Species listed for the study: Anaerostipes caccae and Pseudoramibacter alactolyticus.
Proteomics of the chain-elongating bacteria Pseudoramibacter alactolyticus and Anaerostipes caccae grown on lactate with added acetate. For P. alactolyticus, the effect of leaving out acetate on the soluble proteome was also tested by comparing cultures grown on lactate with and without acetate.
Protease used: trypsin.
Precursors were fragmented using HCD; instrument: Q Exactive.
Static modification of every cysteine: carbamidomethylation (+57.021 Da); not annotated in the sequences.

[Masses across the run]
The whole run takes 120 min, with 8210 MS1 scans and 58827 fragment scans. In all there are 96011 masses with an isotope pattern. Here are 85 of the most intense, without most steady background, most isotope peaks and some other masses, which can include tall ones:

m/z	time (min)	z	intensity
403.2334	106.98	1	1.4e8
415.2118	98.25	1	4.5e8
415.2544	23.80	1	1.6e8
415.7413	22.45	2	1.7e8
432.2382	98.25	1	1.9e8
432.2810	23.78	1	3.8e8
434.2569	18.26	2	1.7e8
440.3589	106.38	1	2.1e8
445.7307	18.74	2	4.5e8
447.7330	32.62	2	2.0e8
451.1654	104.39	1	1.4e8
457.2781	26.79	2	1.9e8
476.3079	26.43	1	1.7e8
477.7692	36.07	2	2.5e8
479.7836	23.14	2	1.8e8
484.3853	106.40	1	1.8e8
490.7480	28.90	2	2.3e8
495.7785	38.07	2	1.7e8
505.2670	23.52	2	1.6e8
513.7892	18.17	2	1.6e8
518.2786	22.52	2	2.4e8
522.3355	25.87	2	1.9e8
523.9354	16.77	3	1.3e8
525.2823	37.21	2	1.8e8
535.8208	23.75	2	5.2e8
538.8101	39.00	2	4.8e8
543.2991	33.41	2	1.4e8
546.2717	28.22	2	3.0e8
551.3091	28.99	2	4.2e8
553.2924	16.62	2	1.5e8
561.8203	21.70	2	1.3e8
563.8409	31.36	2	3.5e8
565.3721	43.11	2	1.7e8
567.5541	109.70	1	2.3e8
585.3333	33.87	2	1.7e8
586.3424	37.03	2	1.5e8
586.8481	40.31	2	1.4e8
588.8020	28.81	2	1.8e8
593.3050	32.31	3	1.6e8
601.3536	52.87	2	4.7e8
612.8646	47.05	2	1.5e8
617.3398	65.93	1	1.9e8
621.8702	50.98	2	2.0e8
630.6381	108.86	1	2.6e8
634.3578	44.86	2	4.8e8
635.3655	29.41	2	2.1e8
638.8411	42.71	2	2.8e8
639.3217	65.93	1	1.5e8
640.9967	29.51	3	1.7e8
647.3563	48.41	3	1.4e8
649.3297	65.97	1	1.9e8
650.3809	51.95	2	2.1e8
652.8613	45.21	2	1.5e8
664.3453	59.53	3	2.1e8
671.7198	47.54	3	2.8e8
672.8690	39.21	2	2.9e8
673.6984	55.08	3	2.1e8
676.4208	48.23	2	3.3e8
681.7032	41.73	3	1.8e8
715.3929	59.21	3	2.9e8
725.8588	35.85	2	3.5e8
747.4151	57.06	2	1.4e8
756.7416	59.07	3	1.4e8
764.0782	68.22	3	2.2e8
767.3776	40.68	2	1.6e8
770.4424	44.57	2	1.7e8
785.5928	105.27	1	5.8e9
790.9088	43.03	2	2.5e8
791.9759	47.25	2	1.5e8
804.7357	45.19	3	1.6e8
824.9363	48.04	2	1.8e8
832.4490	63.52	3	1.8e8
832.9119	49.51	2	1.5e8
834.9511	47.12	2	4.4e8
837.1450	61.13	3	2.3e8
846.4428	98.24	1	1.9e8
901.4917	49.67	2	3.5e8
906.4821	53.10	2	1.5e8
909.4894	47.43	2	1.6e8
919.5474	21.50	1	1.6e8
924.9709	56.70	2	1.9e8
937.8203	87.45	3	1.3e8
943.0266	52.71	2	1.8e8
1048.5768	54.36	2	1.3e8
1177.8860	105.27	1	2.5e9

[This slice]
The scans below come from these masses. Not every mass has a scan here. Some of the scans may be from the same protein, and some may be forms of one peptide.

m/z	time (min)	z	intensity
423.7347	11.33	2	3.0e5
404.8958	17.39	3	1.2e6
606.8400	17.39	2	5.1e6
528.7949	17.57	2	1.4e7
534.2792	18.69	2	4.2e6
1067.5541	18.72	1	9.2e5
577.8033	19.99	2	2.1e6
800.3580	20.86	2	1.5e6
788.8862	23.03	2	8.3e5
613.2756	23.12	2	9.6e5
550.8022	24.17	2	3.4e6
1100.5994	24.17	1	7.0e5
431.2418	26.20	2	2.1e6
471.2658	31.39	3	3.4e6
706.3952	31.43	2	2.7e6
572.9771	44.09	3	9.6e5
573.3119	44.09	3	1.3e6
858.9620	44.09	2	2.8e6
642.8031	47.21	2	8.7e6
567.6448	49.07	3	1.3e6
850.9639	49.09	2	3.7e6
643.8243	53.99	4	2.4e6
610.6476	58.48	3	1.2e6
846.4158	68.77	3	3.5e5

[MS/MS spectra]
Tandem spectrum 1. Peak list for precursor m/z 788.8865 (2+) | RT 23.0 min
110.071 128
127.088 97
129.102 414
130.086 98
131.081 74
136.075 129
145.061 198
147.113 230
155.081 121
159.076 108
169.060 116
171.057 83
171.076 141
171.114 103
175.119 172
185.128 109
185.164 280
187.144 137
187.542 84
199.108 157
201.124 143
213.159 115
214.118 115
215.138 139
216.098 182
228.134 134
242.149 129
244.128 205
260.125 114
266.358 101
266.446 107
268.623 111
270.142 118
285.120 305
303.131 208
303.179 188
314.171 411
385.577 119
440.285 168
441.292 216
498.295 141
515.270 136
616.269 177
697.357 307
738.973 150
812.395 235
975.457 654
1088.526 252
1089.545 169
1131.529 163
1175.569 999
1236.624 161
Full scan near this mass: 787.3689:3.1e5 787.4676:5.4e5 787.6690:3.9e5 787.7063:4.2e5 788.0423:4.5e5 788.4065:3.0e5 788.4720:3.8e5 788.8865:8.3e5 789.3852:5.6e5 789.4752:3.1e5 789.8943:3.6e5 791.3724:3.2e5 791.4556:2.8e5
What it could be:
- SGASVSLYDGNEHLK - almost certain, 99%
Peak identities: y1+ at 147.113; y6+ at 697.357; y7+ at 812.395; y8+ at 975.457; y10+ at 1175.569; b2+ at 145.061; b3+ at 216.098; b4+ at 303.131; y1-H2O+ at 129.102; y1-NH3+ at 130.086; b4-H2O+ at 285.120; imm(H) at 110.071; imm(Y) at 136.075

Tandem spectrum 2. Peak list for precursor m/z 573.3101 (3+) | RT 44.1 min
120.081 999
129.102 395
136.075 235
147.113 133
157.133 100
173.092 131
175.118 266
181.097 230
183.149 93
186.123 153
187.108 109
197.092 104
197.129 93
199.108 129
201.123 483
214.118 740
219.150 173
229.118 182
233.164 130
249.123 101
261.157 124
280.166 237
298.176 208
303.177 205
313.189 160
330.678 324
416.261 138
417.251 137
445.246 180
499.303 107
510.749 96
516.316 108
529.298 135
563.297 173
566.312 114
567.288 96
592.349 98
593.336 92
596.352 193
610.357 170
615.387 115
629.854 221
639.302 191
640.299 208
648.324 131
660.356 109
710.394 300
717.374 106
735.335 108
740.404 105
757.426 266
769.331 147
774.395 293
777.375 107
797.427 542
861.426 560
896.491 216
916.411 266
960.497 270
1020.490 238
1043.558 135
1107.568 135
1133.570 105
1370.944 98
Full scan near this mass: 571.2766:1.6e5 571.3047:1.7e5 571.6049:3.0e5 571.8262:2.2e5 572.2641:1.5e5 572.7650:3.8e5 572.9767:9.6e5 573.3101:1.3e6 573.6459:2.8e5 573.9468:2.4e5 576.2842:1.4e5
What it could be:
- VNVPTVFVSGGPM[Oxidation]LAGR selected as M+1 - almost certain, 98%
Peak identities: y1+ at 175.118; y3+ at 303.177; y4+ at 416.261; y5+ at 563.297; y6+ at 660.356; y6++ at 330.678; y7+ at 717.374; y8+ at 774.395; y9+ at 861.426; y10+ at 960.497; y11+ at 1107.568; b2+ at 214.118; b3+ at 313.189; b6+ at 610.357; b7+ at 757.426; y5-CH4SO+ at 499.303; y6-CH4SO+ at 596.352; y8-CH4SO+ at 710.394; y9-CH4SO+ at 797.427; y10-CH4SO+ at 896.491; y11-CH4SO+ at 1043.558; b2-NH3+ at 197.092; b6-H2O+ at 592.349; b6-NH3+ at 593.336; b7-NH3+ at 740.404; a2+ at 186.123; internal PT-H2O at 181.097; internal VS at 187.108; internal VP at 197.129; internal PT at 199.108; internal TV at 201.123; internal VPT-H2O at 280.166; internal VPT at 298.176; internal PTVF at 445.246; imm(F) at 120.081

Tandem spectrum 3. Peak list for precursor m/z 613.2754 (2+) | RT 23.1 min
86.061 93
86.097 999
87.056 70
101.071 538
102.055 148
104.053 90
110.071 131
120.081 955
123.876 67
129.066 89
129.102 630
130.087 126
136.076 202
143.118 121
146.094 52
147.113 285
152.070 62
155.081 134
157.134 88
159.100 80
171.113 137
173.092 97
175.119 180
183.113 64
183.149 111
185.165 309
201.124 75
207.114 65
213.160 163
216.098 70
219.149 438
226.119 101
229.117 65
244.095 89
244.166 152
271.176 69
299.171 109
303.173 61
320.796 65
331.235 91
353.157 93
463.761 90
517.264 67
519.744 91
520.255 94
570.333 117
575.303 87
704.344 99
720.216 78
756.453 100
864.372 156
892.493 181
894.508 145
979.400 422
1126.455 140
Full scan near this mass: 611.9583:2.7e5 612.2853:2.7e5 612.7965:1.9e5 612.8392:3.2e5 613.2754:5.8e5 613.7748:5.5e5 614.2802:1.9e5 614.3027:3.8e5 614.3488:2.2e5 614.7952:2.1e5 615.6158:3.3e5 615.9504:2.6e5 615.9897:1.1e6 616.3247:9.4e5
What it could be:
- VFDCEEDAIK - almost certain, 99%
Peak identities: y1+ at 147.113; y3+ at 331.235; y5+ at 575.303; y6+ at 704.344; y7+ at 864.372; y8+ at 979.400; y9+ at 1126.455; y1-H2O+ at 129.102; y1-NH3+ at 130.087; a2+ at 219.149; imm(L/I) at 86.097; imm(E) at 102.055; imm(F) at 120.081

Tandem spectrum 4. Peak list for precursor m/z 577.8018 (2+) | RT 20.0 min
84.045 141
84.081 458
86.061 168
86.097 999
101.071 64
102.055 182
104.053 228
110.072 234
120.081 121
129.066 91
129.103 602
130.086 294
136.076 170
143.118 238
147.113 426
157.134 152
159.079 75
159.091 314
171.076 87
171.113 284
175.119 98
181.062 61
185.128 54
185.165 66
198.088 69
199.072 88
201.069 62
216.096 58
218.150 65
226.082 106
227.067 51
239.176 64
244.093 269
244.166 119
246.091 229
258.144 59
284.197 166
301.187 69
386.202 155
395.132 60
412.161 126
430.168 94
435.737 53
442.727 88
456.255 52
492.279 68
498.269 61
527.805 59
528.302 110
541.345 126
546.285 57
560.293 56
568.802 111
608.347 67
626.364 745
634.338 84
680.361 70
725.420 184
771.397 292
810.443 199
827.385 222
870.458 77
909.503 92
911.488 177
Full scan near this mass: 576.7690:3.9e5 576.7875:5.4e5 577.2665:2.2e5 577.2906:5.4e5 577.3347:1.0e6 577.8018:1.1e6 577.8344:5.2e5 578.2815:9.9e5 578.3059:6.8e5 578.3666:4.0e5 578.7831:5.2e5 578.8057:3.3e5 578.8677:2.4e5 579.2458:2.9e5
What it could be:
- ENWVPREPK - more likely than not, 80%
Peak identities: y1+ at 147.113; y2+ at 244.166; y5+ at 626.364; y7++ at 456.255; b2+ at 244.093; b3+ at 430.168; y1-H2O+ at 129.103; y1-NH3+ at 130.086; y5-H2O+ at 608.347; b2-H2O+ at 226.082; b2-NH3+ at 227.067; b3-H2O+ at 412.161; a1+ at 102.055; a2+ at 216.096; parent-H2O++ at 568.802; imm(E-H2O) at 84.045; imm(K-NH3) at 84.081; imm(W) at 159.091

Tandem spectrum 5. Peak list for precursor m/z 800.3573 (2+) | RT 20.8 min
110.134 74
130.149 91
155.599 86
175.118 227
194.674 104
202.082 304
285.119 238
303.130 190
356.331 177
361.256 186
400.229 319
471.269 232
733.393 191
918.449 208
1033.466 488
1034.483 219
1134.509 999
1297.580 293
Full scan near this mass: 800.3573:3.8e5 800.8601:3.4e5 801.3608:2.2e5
What it could be:
- SNTYTN[Deamidated]GENFAPQR - almost certain, 98%
Peak identities: y1+ at 175.118; y3+ at 400.229; y4+ at 471.269; y8+ at 918.449; y9+ at 1033.466; y10+ at 1134.509; y11+ at 1297.580; b2+ at 202.082; b3+ at 303.130; b3-H2O+ at 285.119

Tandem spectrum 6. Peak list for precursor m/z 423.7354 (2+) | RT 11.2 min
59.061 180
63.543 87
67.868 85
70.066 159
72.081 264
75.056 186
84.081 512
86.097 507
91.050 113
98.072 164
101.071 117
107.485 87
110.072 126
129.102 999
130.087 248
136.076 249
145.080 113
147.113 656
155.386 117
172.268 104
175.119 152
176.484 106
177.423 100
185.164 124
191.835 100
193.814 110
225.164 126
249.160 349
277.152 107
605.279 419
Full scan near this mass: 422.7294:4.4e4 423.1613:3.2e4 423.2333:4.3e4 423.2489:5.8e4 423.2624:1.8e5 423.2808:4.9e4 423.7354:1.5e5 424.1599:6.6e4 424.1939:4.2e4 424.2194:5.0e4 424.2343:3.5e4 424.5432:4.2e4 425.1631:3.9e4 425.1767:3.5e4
What it could be: no confident match

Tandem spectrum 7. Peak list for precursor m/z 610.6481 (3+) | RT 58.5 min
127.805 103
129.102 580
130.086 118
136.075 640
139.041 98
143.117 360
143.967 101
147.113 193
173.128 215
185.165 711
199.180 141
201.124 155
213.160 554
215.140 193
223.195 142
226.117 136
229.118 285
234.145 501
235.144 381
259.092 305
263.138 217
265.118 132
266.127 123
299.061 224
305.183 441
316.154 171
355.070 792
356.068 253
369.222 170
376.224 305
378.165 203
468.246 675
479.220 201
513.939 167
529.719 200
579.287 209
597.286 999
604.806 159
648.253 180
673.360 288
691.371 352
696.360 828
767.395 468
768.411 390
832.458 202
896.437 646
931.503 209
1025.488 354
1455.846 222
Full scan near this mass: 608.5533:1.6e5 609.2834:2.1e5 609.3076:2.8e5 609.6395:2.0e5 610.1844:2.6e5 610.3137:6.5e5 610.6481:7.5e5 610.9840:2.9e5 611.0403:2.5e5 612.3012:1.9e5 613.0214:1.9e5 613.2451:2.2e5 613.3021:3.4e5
What it could be:
- IVYVDTLEEAVEYASK selected as M+1 - almost certain, 99%
Peak identities: y1+ at 147.113; y2+ at 234.145; y3+ at 305.183; y4+ at 468.246; y5+ at 597.286; y6+ at 696.360; y7+ at 767.395; y8+ at 896.437; y9+ at 1025.488; b2+ at 213.160; b3+ at 376.224; b6+ at 691.371; y1-H2O+ at 129.102; y1-NH3+ at 130.086; y4-NH3++ at 226.117; y5-H2O+ at 579.287; b6-H2O+ at 673.360; a2+ at 185.165; internal VE-CO at 201.124; internal TL at 215.140; internal VE at 229.118; internal VY-CO at 235.144; internal EE at 259.092; internal VY at 263.138; internal VDT at 316.154; internal YVD at 378.165; imm(Y) at 136.075

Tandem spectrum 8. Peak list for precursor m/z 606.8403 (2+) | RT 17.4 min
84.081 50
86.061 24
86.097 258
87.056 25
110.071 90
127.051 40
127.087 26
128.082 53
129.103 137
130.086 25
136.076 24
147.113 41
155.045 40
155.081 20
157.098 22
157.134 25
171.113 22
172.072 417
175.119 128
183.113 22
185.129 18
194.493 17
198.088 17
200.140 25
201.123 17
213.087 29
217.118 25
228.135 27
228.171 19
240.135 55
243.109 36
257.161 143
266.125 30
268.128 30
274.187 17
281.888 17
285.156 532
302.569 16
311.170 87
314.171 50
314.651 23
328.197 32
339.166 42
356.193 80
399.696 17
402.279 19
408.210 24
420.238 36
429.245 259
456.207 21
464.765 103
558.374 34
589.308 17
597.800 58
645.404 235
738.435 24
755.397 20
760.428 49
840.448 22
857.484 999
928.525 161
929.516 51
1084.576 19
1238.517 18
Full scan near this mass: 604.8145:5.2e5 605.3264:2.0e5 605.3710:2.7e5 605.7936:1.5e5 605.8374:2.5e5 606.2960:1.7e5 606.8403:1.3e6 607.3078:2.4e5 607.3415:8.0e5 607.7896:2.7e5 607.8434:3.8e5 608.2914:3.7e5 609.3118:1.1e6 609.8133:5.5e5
What it could be:
- GNLAPDSGVVKR - almost certain, 98%
Peak identities: y1+ at 175.119; y3+ at 402.279; y5+ at 558.374; y6+ at 645.404; y7+ at 760.428; y8+ at 857.484; y8++ at 429.245; y9+ at 928.525; y9++ at 464.765; b2+ at 172.072; b3+ at 285.156; b4+ at 356.193; y8-H2O++ at 420.238; b2-NH3+ at 155.045; b3-NH3+ at 268.128; b4-NH3+ at 339.166; a3+ at 257.161; a4+ at 328.197; internal GV-CO at 129.103; internal GV at 157.098; internal LA-CO at 157.134; internal LA at 185.129; internal NL-CO at 200.140; internal PD at 213.087; internal NL at 228.135; internal VK at 228.171; internal PDSGV at 456.207; imm(K-NH3) at 84.081; imm(L/I) at 86.097; imm(N) at 87.056

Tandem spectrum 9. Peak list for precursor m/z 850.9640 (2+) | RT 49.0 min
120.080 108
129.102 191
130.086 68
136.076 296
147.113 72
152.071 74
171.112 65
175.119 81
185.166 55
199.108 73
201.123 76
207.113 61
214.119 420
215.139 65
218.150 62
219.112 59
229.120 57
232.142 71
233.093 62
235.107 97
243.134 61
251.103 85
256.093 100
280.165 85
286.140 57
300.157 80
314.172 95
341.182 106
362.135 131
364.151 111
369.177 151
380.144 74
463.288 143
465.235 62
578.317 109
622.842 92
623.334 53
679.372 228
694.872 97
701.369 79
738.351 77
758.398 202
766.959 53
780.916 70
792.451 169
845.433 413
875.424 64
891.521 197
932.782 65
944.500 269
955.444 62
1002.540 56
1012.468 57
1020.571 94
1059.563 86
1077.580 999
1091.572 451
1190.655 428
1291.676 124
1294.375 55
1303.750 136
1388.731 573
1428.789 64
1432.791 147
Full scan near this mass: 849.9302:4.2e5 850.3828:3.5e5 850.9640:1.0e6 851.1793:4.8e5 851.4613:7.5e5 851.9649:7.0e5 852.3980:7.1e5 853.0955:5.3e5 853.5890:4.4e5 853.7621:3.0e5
What it could be:
- VNVPTVFVSGGPMLAGR - almost certain, 99%
Peak identities: y1+ at 175.119; y2+ at 232.142; y7+ at 701.369; y8+ at 758.398; y9+ at 845.433; y10+ at 944.500; y11+ at 1091.572; y12+ at 1190.655; y13+ at 1291.676; y14+ at 1388.731; y14++ at 694.872; b2+ at 214.119; imm(F) at 120.080

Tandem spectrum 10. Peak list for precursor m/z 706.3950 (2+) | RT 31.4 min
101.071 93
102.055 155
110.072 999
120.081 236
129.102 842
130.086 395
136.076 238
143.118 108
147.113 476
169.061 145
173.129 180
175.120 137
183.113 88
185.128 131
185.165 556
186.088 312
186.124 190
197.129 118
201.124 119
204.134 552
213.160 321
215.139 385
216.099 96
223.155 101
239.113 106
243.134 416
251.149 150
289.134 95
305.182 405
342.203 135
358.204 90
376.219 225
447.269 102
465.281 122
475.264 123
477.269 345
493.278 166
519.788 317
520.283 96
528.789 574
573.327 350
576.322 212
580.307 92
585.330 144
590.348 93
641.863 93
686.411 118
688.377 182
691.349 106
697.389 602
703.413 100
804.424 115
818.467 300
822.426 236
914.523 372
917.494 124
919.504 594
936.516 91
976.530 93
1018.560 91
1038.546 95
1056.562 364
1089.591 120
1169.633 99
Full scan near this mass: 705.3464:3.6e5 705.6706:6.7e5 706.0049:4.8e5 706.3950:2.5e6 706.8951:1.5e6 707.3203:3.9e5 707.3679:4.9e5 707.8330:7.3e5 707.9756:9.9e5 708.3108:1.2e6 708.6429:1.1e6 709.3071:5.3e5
What it could be:
- ELLHTDLITATGK - almost certain, 99%
Peak identities: y1+ at 147.113; y2+ at 204.134; y3+ at 305.182; y4+ at 376.219; y5+ at 477.269; y6+ at 590.348; y8+ at 818.467; y9+ at 919.504; y10+ at 1056.562; y10++ at 528.789; y11+ at 1169.633; y11++ at 585.330; y12++ at 641.863; b2+ at 243.134; b4+ at 493.278; b7+ at 822.426; y1-H2O+ at 129.102; y1-NH3+ at 130.086; y2-H2O+ at 186.124; y4-H2O+ at 358.204; y6-NH3+ at 573.327; y7-NH3+ at 686.411; y10-H2O+ at 1038.546; y10-H2O++ at 519.788; y10-NH3++ at 520.283; b4-H2O+ at 475.264; b5-H2O+ at 576.322; b6-H2O+ at 691.349; b7-H2O+ at 804.424; b8-H2O+ at 917.494; b9-H2O+ at 1018.560; b10-H2O+ at 1089.591; a1+ at 102.055; a2+ at 215.139; a4+ at 465.281; parent-H2O++ at 697.389; internal LH-CO at 223.155; internal HT at 239.113; internal LH at 251.149; internal DLI at 342.203; imm(H) at 110.072

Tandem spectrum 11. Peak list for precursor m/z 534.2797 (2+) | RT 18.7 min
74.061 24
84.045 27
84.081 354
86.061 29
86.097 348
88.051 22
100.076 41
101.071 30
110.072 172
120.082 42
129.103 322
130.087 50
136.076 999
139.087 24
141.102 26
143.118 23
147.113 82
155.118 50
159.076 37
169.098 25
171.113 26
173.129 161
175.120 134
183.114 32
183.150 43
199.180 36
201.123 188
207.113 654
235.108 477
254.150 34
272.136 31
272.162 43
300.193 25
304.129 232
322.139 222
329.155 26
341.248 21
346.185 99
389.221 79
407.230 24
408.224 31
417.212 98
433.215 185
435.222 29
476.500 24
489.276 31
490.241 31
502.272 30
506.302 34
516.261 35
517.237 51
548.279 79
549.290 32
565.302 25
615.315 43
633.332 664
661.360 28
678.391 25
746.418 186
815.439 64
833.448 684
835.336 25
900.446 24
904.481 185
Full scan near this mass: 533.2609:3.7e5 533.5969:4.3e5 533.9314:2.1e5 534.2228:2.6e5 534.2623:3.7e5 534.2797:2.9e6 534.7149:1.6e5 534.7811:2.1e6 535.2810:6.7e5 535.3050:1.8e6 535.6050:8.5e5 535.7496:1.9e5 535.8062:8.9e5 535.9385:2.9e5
What it could be:
- YASLVTSGNR - almost certain, 99%
Peak identities: y1+ at 175.120; y3+ at 346.185; y4+ at 433.215; y6+ at 633.332; y7+ at 746.418; y8+ at 833.448; y9+ at 904.481; b2+ at 235.108; b3+ at 322.139; b4+ at 435.222; y2-NH3+ at 272.136; y3-NH3+ at 329.155; y5-H2O+ at 516.261; y5-NH3+ at 517.237; y6-H2O+ at 615.315; y8-H2O+ at 815.439; y8-H2O++ at 408.224; b3-H2O+ at 304.129; b4-H2O+ at 417.212; a2+ at 207.113; a4+ at 407.230; internal AS at 159.076; internal SL-CO at 173.129; internal SL-H2O at 183.114; internal SL at 201.123; internal ASL-H2O at 254.150; internal ASL at 272.162; internal SLV at 300.193; imm(T) at 74.061; imm(L/I) at 86.097; imm(Y) at 136.076

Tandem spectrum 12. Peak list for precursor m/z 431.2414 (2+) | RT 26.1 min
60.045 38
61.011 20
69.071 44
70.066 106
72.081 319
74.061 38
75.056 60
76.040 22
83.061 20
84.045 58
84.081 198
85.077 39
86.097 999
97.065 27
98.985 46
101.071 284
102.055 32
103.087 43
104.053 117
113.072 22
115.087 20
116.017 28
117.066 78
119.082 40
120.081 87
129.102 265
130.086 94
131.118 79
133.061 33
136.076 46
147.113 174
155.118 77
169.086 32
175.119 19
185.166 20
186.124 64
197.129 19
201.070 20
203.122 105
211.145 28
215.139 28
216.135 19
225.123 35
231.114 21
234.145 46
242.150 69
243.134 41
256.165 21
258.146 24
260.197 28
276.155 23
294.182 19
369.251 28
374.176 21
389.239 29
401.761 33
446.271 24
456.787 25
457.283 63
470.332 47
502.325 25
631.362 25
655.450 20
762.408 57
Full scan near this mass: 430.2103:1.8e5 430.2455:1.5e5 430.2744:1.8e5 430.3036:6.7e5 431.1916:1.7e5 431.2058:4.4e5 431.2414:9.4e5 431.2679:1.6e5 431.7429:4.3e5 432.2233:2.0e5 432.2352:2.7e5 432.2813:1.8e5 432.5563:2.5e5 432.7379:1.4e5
What it could be:
- VMELLEK - almost certain, 99%
Peak identities: y1+ at 147.113; y2+ at 276.155; y3+ at 389.239; y4+ at 502.325; y5+ at 631.362; y6+ at 762.408; b2+ at 231.114; y1-H2O+ at 129.102; y1-NH3+ at 130.086; y2-H2O+ at 258.146; a2+ at 203.122; internal EL-CO at 215.139; internal EL-H2O at 225.123; internal EL at 243.134; internal MEL at 374.176; imm(V) at 72.081; imm(E-H2O) at 84.045; imm(K-NH3) at 84.081; imm(L/I) at 86.097; imm(E) at 102.055; imm(M) at 104.053

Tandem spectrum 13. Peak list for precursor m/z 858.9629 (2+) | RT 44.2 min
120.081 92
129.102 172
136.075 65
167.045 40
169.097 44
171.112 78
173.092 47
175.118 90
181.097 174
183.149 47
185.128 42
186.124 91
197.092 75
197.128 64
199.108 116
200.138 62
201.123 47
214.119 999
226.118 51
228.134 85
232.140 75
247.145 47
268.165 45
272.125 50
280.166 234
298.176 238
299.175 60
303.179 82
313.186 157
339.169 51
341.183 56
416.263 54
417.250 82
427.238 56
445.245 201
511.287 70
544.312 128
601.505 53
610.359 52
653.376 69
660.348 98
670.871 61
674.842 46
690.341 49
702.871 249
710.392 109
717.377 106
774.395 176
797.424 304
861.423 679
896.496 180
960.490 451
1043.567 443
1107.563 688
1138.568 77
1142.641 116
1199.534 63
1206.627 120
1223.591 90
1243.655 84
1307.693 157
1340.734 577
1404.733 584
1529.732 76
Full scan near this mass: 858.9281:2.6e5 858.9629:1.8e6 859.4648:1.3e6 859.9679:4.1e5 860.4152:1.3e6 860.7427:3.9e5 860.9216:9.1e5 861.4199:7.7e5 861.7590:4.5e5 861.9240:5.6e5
Against scan 9, this peptide measures about 16.00 Da heavier. Recurring here: that scan's b2+, y1+ and y2+. Shifted by that mass: scan 9's y7+ to 717.377, y8+ to 774.395, y9+ to 861.423, y10+ to 960.490, y11+ to 1107.563.
What it could be:
- VNVPTVFVSGGPM[Oxidation]LAGR - almost certain, 99%
Peak identities: y1+ at 175.118; y2+ at 232.140; y3+ at 303.179; y4+ at 416.263; y6+ at 660.348; y7+ at 717.377; y8+ at 774.395; y9+ at 861.423; y10+ at 960.490; y11+ at 1107.563; y12+ at 1206.627; y13+ at 1307.693; y14+ at 1404.733; y14++ at 702.871; b2+ at 214.119; b3+ at 313.186; b5+ at 511.287; b6+ at 610.359; y7-CH4SO+ at 653.376; y8-CH4SO+ at 710.392; y9-CH4SO+ at 797.424; y10-CH4SO+ at 896.496; y11-CH4SO+ at 1043.567; y14-CH4SO+ at 1340.734; y14-CH4SO++ at 670.871; b2-NH3+ at 197.092; a2+ at 186.124; internal PT-CO at 171.112; internal PT-H2O at 181.097; internal LA at 185.128; internal VP at 197.128; internal PT at 199.108; internal TV at 201.123; internal VF at 247.145; internal VPT-H2O at 280.166; internal VPT at 298.176; internal PTVF at 445.245; internal PTVFV at 544.312; imm(F) at 120.081

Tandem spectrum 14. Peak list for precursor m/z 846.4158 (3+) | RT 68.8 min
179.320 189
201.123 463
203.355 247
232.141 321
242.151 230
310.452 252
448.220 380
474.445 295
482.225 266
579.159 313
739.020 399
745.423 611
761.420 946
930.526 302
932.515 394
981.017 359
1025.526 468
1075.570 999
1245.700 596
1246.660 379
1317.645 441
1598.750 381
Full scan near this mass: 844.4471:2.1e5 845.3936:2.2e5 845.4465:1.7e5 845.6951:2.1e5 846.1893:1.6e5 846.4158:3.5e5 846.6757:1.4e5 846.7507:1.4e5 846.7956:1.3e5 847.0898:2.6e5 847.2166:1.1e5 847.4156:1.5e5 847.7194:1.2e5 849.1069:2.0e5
What it could be:
- EMLNPTSAIM[Oxidation]GMGLGSSVALITDGR - about even, 50%
- EMLNPTSAIMGM[Oxidation]GLGSSVALITDGR - less likely, 35%
The peaks do not settle the modification site.
Peak identities (top candidate): y2+ at 232.141; y4+ at 448.220; y7+ at 745.423; y11+ at 1075.570; y13+ at 1245.700; y21++ at 1025.526

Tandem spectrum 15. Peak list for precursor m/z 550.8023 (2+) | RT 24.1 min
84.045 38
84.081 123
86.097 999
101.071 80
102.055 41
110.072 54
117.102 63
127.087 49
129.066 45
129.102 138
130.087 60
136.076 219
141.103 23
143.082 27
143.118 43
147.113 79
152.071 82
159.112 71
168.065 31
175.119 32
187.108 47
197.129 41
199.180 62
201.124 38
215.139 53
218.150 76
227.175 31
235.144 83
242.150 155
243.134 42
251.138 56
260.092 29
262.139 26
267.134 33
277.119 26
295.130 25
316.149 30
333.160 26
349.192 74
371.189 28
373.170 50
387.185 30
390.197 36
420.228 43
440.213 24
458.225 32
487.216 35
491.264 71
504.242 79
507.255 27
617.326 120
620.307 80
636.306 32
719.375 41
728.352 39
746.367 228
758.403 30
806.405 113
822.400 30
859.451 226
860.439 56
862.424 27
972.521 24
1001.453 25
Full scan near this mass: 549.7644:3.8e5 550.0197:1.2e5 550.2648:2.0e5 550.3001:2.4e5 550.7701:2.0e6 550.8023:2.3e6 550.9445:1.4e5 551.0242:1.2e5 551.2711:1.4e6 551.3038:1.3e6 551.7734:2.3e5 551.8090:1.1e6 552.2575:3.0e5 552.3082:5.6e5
What it could be:
- GAILEINQDK - almost certain, 99%
Peak identities: y1+ at 147.113; y2+ at 262.139; y3+ at 390.197; y4+ at 504.242; y5+ at 617.326; y6+ at 746.367; y7+ at 859.451; b2+ at 129.066; b3+ at 242.150; y1-H2O+ at 129.102; y1-NH3+ at 130.087; y3-NH3+ at 373.170; y4-NH3+ at 487.216; y6-H2O+ at 728.352; a2+ at 101.071; internal IL-CO at 199.180; internal LE-CO at 215.139; internal IL at 227.175; internal LE at 243.134; imm(E-H2O) at 84.045; imm(K-NH3) at 84.081; imm(L/I) at 86.097; imm(E) at 102.055

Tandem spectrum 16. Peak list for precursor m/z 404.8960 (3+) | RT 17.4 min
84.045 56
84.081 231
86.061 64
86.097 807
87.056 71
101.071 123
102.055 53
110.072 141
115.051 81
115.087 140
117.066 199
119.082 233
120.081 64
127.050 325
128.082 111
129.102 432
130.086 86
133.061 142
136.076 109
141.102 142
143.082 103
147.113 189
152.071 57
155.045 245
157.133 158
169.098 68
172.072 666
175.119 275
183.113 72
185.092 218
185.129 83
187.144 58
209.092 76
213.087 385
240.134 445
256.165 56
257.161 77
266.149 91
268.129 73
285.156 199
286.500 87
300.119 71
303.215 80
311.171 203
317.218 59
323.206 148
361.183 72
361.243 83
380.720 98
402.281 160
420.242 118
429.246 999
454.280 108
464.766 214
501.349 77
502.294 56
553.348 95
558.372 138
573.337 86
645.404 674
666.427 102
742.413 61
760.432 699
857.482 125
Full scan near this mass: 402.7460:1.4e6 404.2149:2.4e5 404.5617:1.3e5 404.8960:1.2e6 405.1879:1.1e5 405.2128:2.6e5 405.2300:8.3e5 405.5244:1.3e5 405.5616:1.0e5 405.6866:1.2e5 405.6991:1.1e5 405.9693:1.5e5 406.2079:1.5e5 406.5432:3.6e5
Same neutral mass as scan 8, at another charge and at about the same time. The peaks in common include that scan's y1+, y3+, y5+, y6+, y7+, y8+, y8++ and y9++.
What it could be:
- GNLAPDSGVVKR - almost certain, 99%
Peak identities: y1+ at 175.119; y2+ at 303.215; y3+ at 402.281; y4+ at 501.349; y5+ at 558.372; y6+ at 645.404; y6++ at 323.206; y7+ at 760.432; y7++ at 380.720; y8+ at 857.482; y8++ at 429.246; y9++ at 464.766; b2+ at 172.072; b3+ at 285.156; y8-H2O++ at 420.242; b2-NH3+ at 155.045; b3-NH3+ at 268.129; a3+ at 257.161; internal AP-CO at 141.102; internal LA-CO at 157.133; internal AP at 169.098; internal PD-CO at 185.092; internal LA at 185.129; internal PD at 213.087; internal PDS at 300.119; imm(K-NH3) at 84.081; imm(L/I) at 86.097; imm(N) at 87.056
Likely also present: AALVHGLK/2 at m/z 404.76, with b2+ at 143.082; y1+ at 147.113; b3+ at 256.165; y3+ at 317.218; y4+ at 454.280; y5+ at 553.348; y6+ at 666.427

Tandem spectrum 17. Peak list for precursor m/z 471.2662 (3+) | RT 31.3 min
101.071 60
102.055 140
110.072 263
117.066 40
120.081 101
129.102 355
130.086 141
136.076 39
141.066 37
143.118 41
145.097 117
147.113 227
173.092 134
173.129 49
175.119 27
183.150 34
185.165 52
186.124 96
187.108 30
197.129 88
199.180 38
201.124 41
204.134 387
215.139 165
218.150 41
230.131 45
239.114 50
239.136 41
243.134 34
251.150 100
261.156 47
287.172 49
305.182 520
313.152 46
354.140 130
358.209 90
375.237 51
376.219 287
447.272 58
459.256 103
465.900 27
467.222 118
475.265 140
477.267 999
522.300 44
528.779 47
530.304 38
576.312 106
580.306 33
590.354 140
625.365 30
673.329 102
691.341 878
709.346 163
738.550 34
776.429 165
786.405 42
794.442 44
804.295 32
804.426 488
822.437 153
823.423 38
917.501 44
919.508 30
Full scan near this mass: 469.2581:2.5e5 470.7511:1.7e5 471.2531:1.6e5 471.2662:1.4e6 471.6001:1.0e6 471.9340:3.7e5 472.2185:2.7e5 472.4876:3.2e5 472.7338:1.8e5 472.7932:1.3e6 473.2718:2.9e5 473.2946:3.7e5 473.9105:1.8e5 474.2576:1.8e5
Same neutral mass as scan 10, in a different charge state and at about the same time. Shared peaks include scan 10's b7+, y1+, y2+, y3+, y4+, y5+, y6+ and y9+.
What it could be:
- ELLHTDLITATGK - almost certain, 99%
Peak identities: y1+ at 147.113; y2+ at 204.134; y3+ at 305.182; y4+ at 376.219; y5+ at 477.267; y5++ at 239.136; y6+ at 590.354; y9+ at 919.508; b2+ at 243.134; b6+ at 709.346; b7+ at 822.437; y1-H2O+ at 129.102; y1-NH3+ at 130.086; y2-H2O+ at 186.124; y2-NH3+ at 187.108; y3-H2O+ at 287.172; y4-H2O+ at 358.209; y5-H2O+ at 459.256; y5-H2O++ at 230.131; b4-H2O+ at 475.265; b5-H2O+ at 576.312; b6-H2O+ at 691.341; b7-H2O+ at 804.426; b8-H2O+ at 917.501; a1+ at 102.055; a2+ at 215.139; a7+ at 794.442; internal TA-CO at 145.097; internal TA at 173.092; internal HT at 239.114; internal LH at 251.150; internal HTD at 354.140; internal LHTD at 467.222; imm(H) at 110.072

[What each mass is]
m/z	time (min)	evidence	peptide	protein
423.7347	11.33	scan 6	unknown	-
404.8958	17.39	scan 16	GNLAPDSGVVKR	ilvD
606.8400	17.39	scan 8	GNLAPDSGVVKR	ilvD
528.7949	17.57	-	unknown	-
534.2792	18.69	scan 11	YASLVTSGNR	ilvD
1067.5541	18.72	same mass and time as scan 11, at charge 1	YASLVTSGNR	ilvD
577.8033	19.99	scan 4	ENWVPREPK (uncertain)	ilvD, if the peptide is right
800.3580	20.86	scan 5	SNTYTN[Deamidated]GENFAPQR	ilvD
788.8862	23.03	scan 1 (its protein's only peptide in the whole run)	SGASVSLYDGNEHLK	murD (rests on one peptide)
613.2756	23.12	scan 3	VFDCEEDAIK	ilvD
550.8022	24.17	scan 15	GAILEINQDK	ilvD
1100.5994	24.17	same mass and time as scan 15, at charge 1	GAILEINQDK	ilvD
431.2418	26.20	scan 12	VMELLEK	ilvD
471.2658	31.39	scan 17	ELLHTDLITATGK	ilvD
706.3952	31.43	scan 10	ELLHTDLITATGK	ilvD
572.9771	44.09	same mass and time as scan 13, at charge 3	VNVPTVFVSGGPM[Oxidation]LAGR	ilvD
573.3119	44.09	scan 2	VNVPTVFVSGGPM[Oxidation]LAGR selected as M+1	ilvD
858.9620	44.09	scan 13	VNVPTVFVSGGPM[Oxidation]LAGR	ilvD
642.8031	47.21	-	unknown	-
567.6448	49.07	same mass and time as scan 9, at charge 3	VNVPTVFVSGGPMLAGR	ilvD
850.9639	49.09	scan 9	VNVPTVFVSGGPMLAGR	ilvD
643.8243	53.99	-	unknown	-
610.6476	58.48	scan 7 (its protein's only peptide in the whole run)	IVYVDTLEEAVEYASK selected as M+1	murD (rests on one peptide)
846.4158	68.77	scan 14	EMLNPTSAIM[Oxidation]GMGLGSSVALITDGR (site uncertain)	ilvD

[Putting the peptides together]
- Scans 1 and 7: 2 peptides of UDP-N-acetylmuramoylalanine--D-glutamate ligase (murD, B0M8Y6, Anaerostipes caccae). These scans cover residues 41-55 and 413-428 of its 468 residues.
- Scans 2, 3, 5, 8, 9, 10, 11, 12, 13, 14, 15, 16 and 17: 9 peptides of Dihydroxy-acid dehydratase (ilvD, B0MCE3, Anaerostipes caccae). These scans cover residues 2-15, 132-148, 234-240, 330-342, 377-388, 404-413, 441-465 and 537-556 of its 556 residues. Scan 4 may belong here too.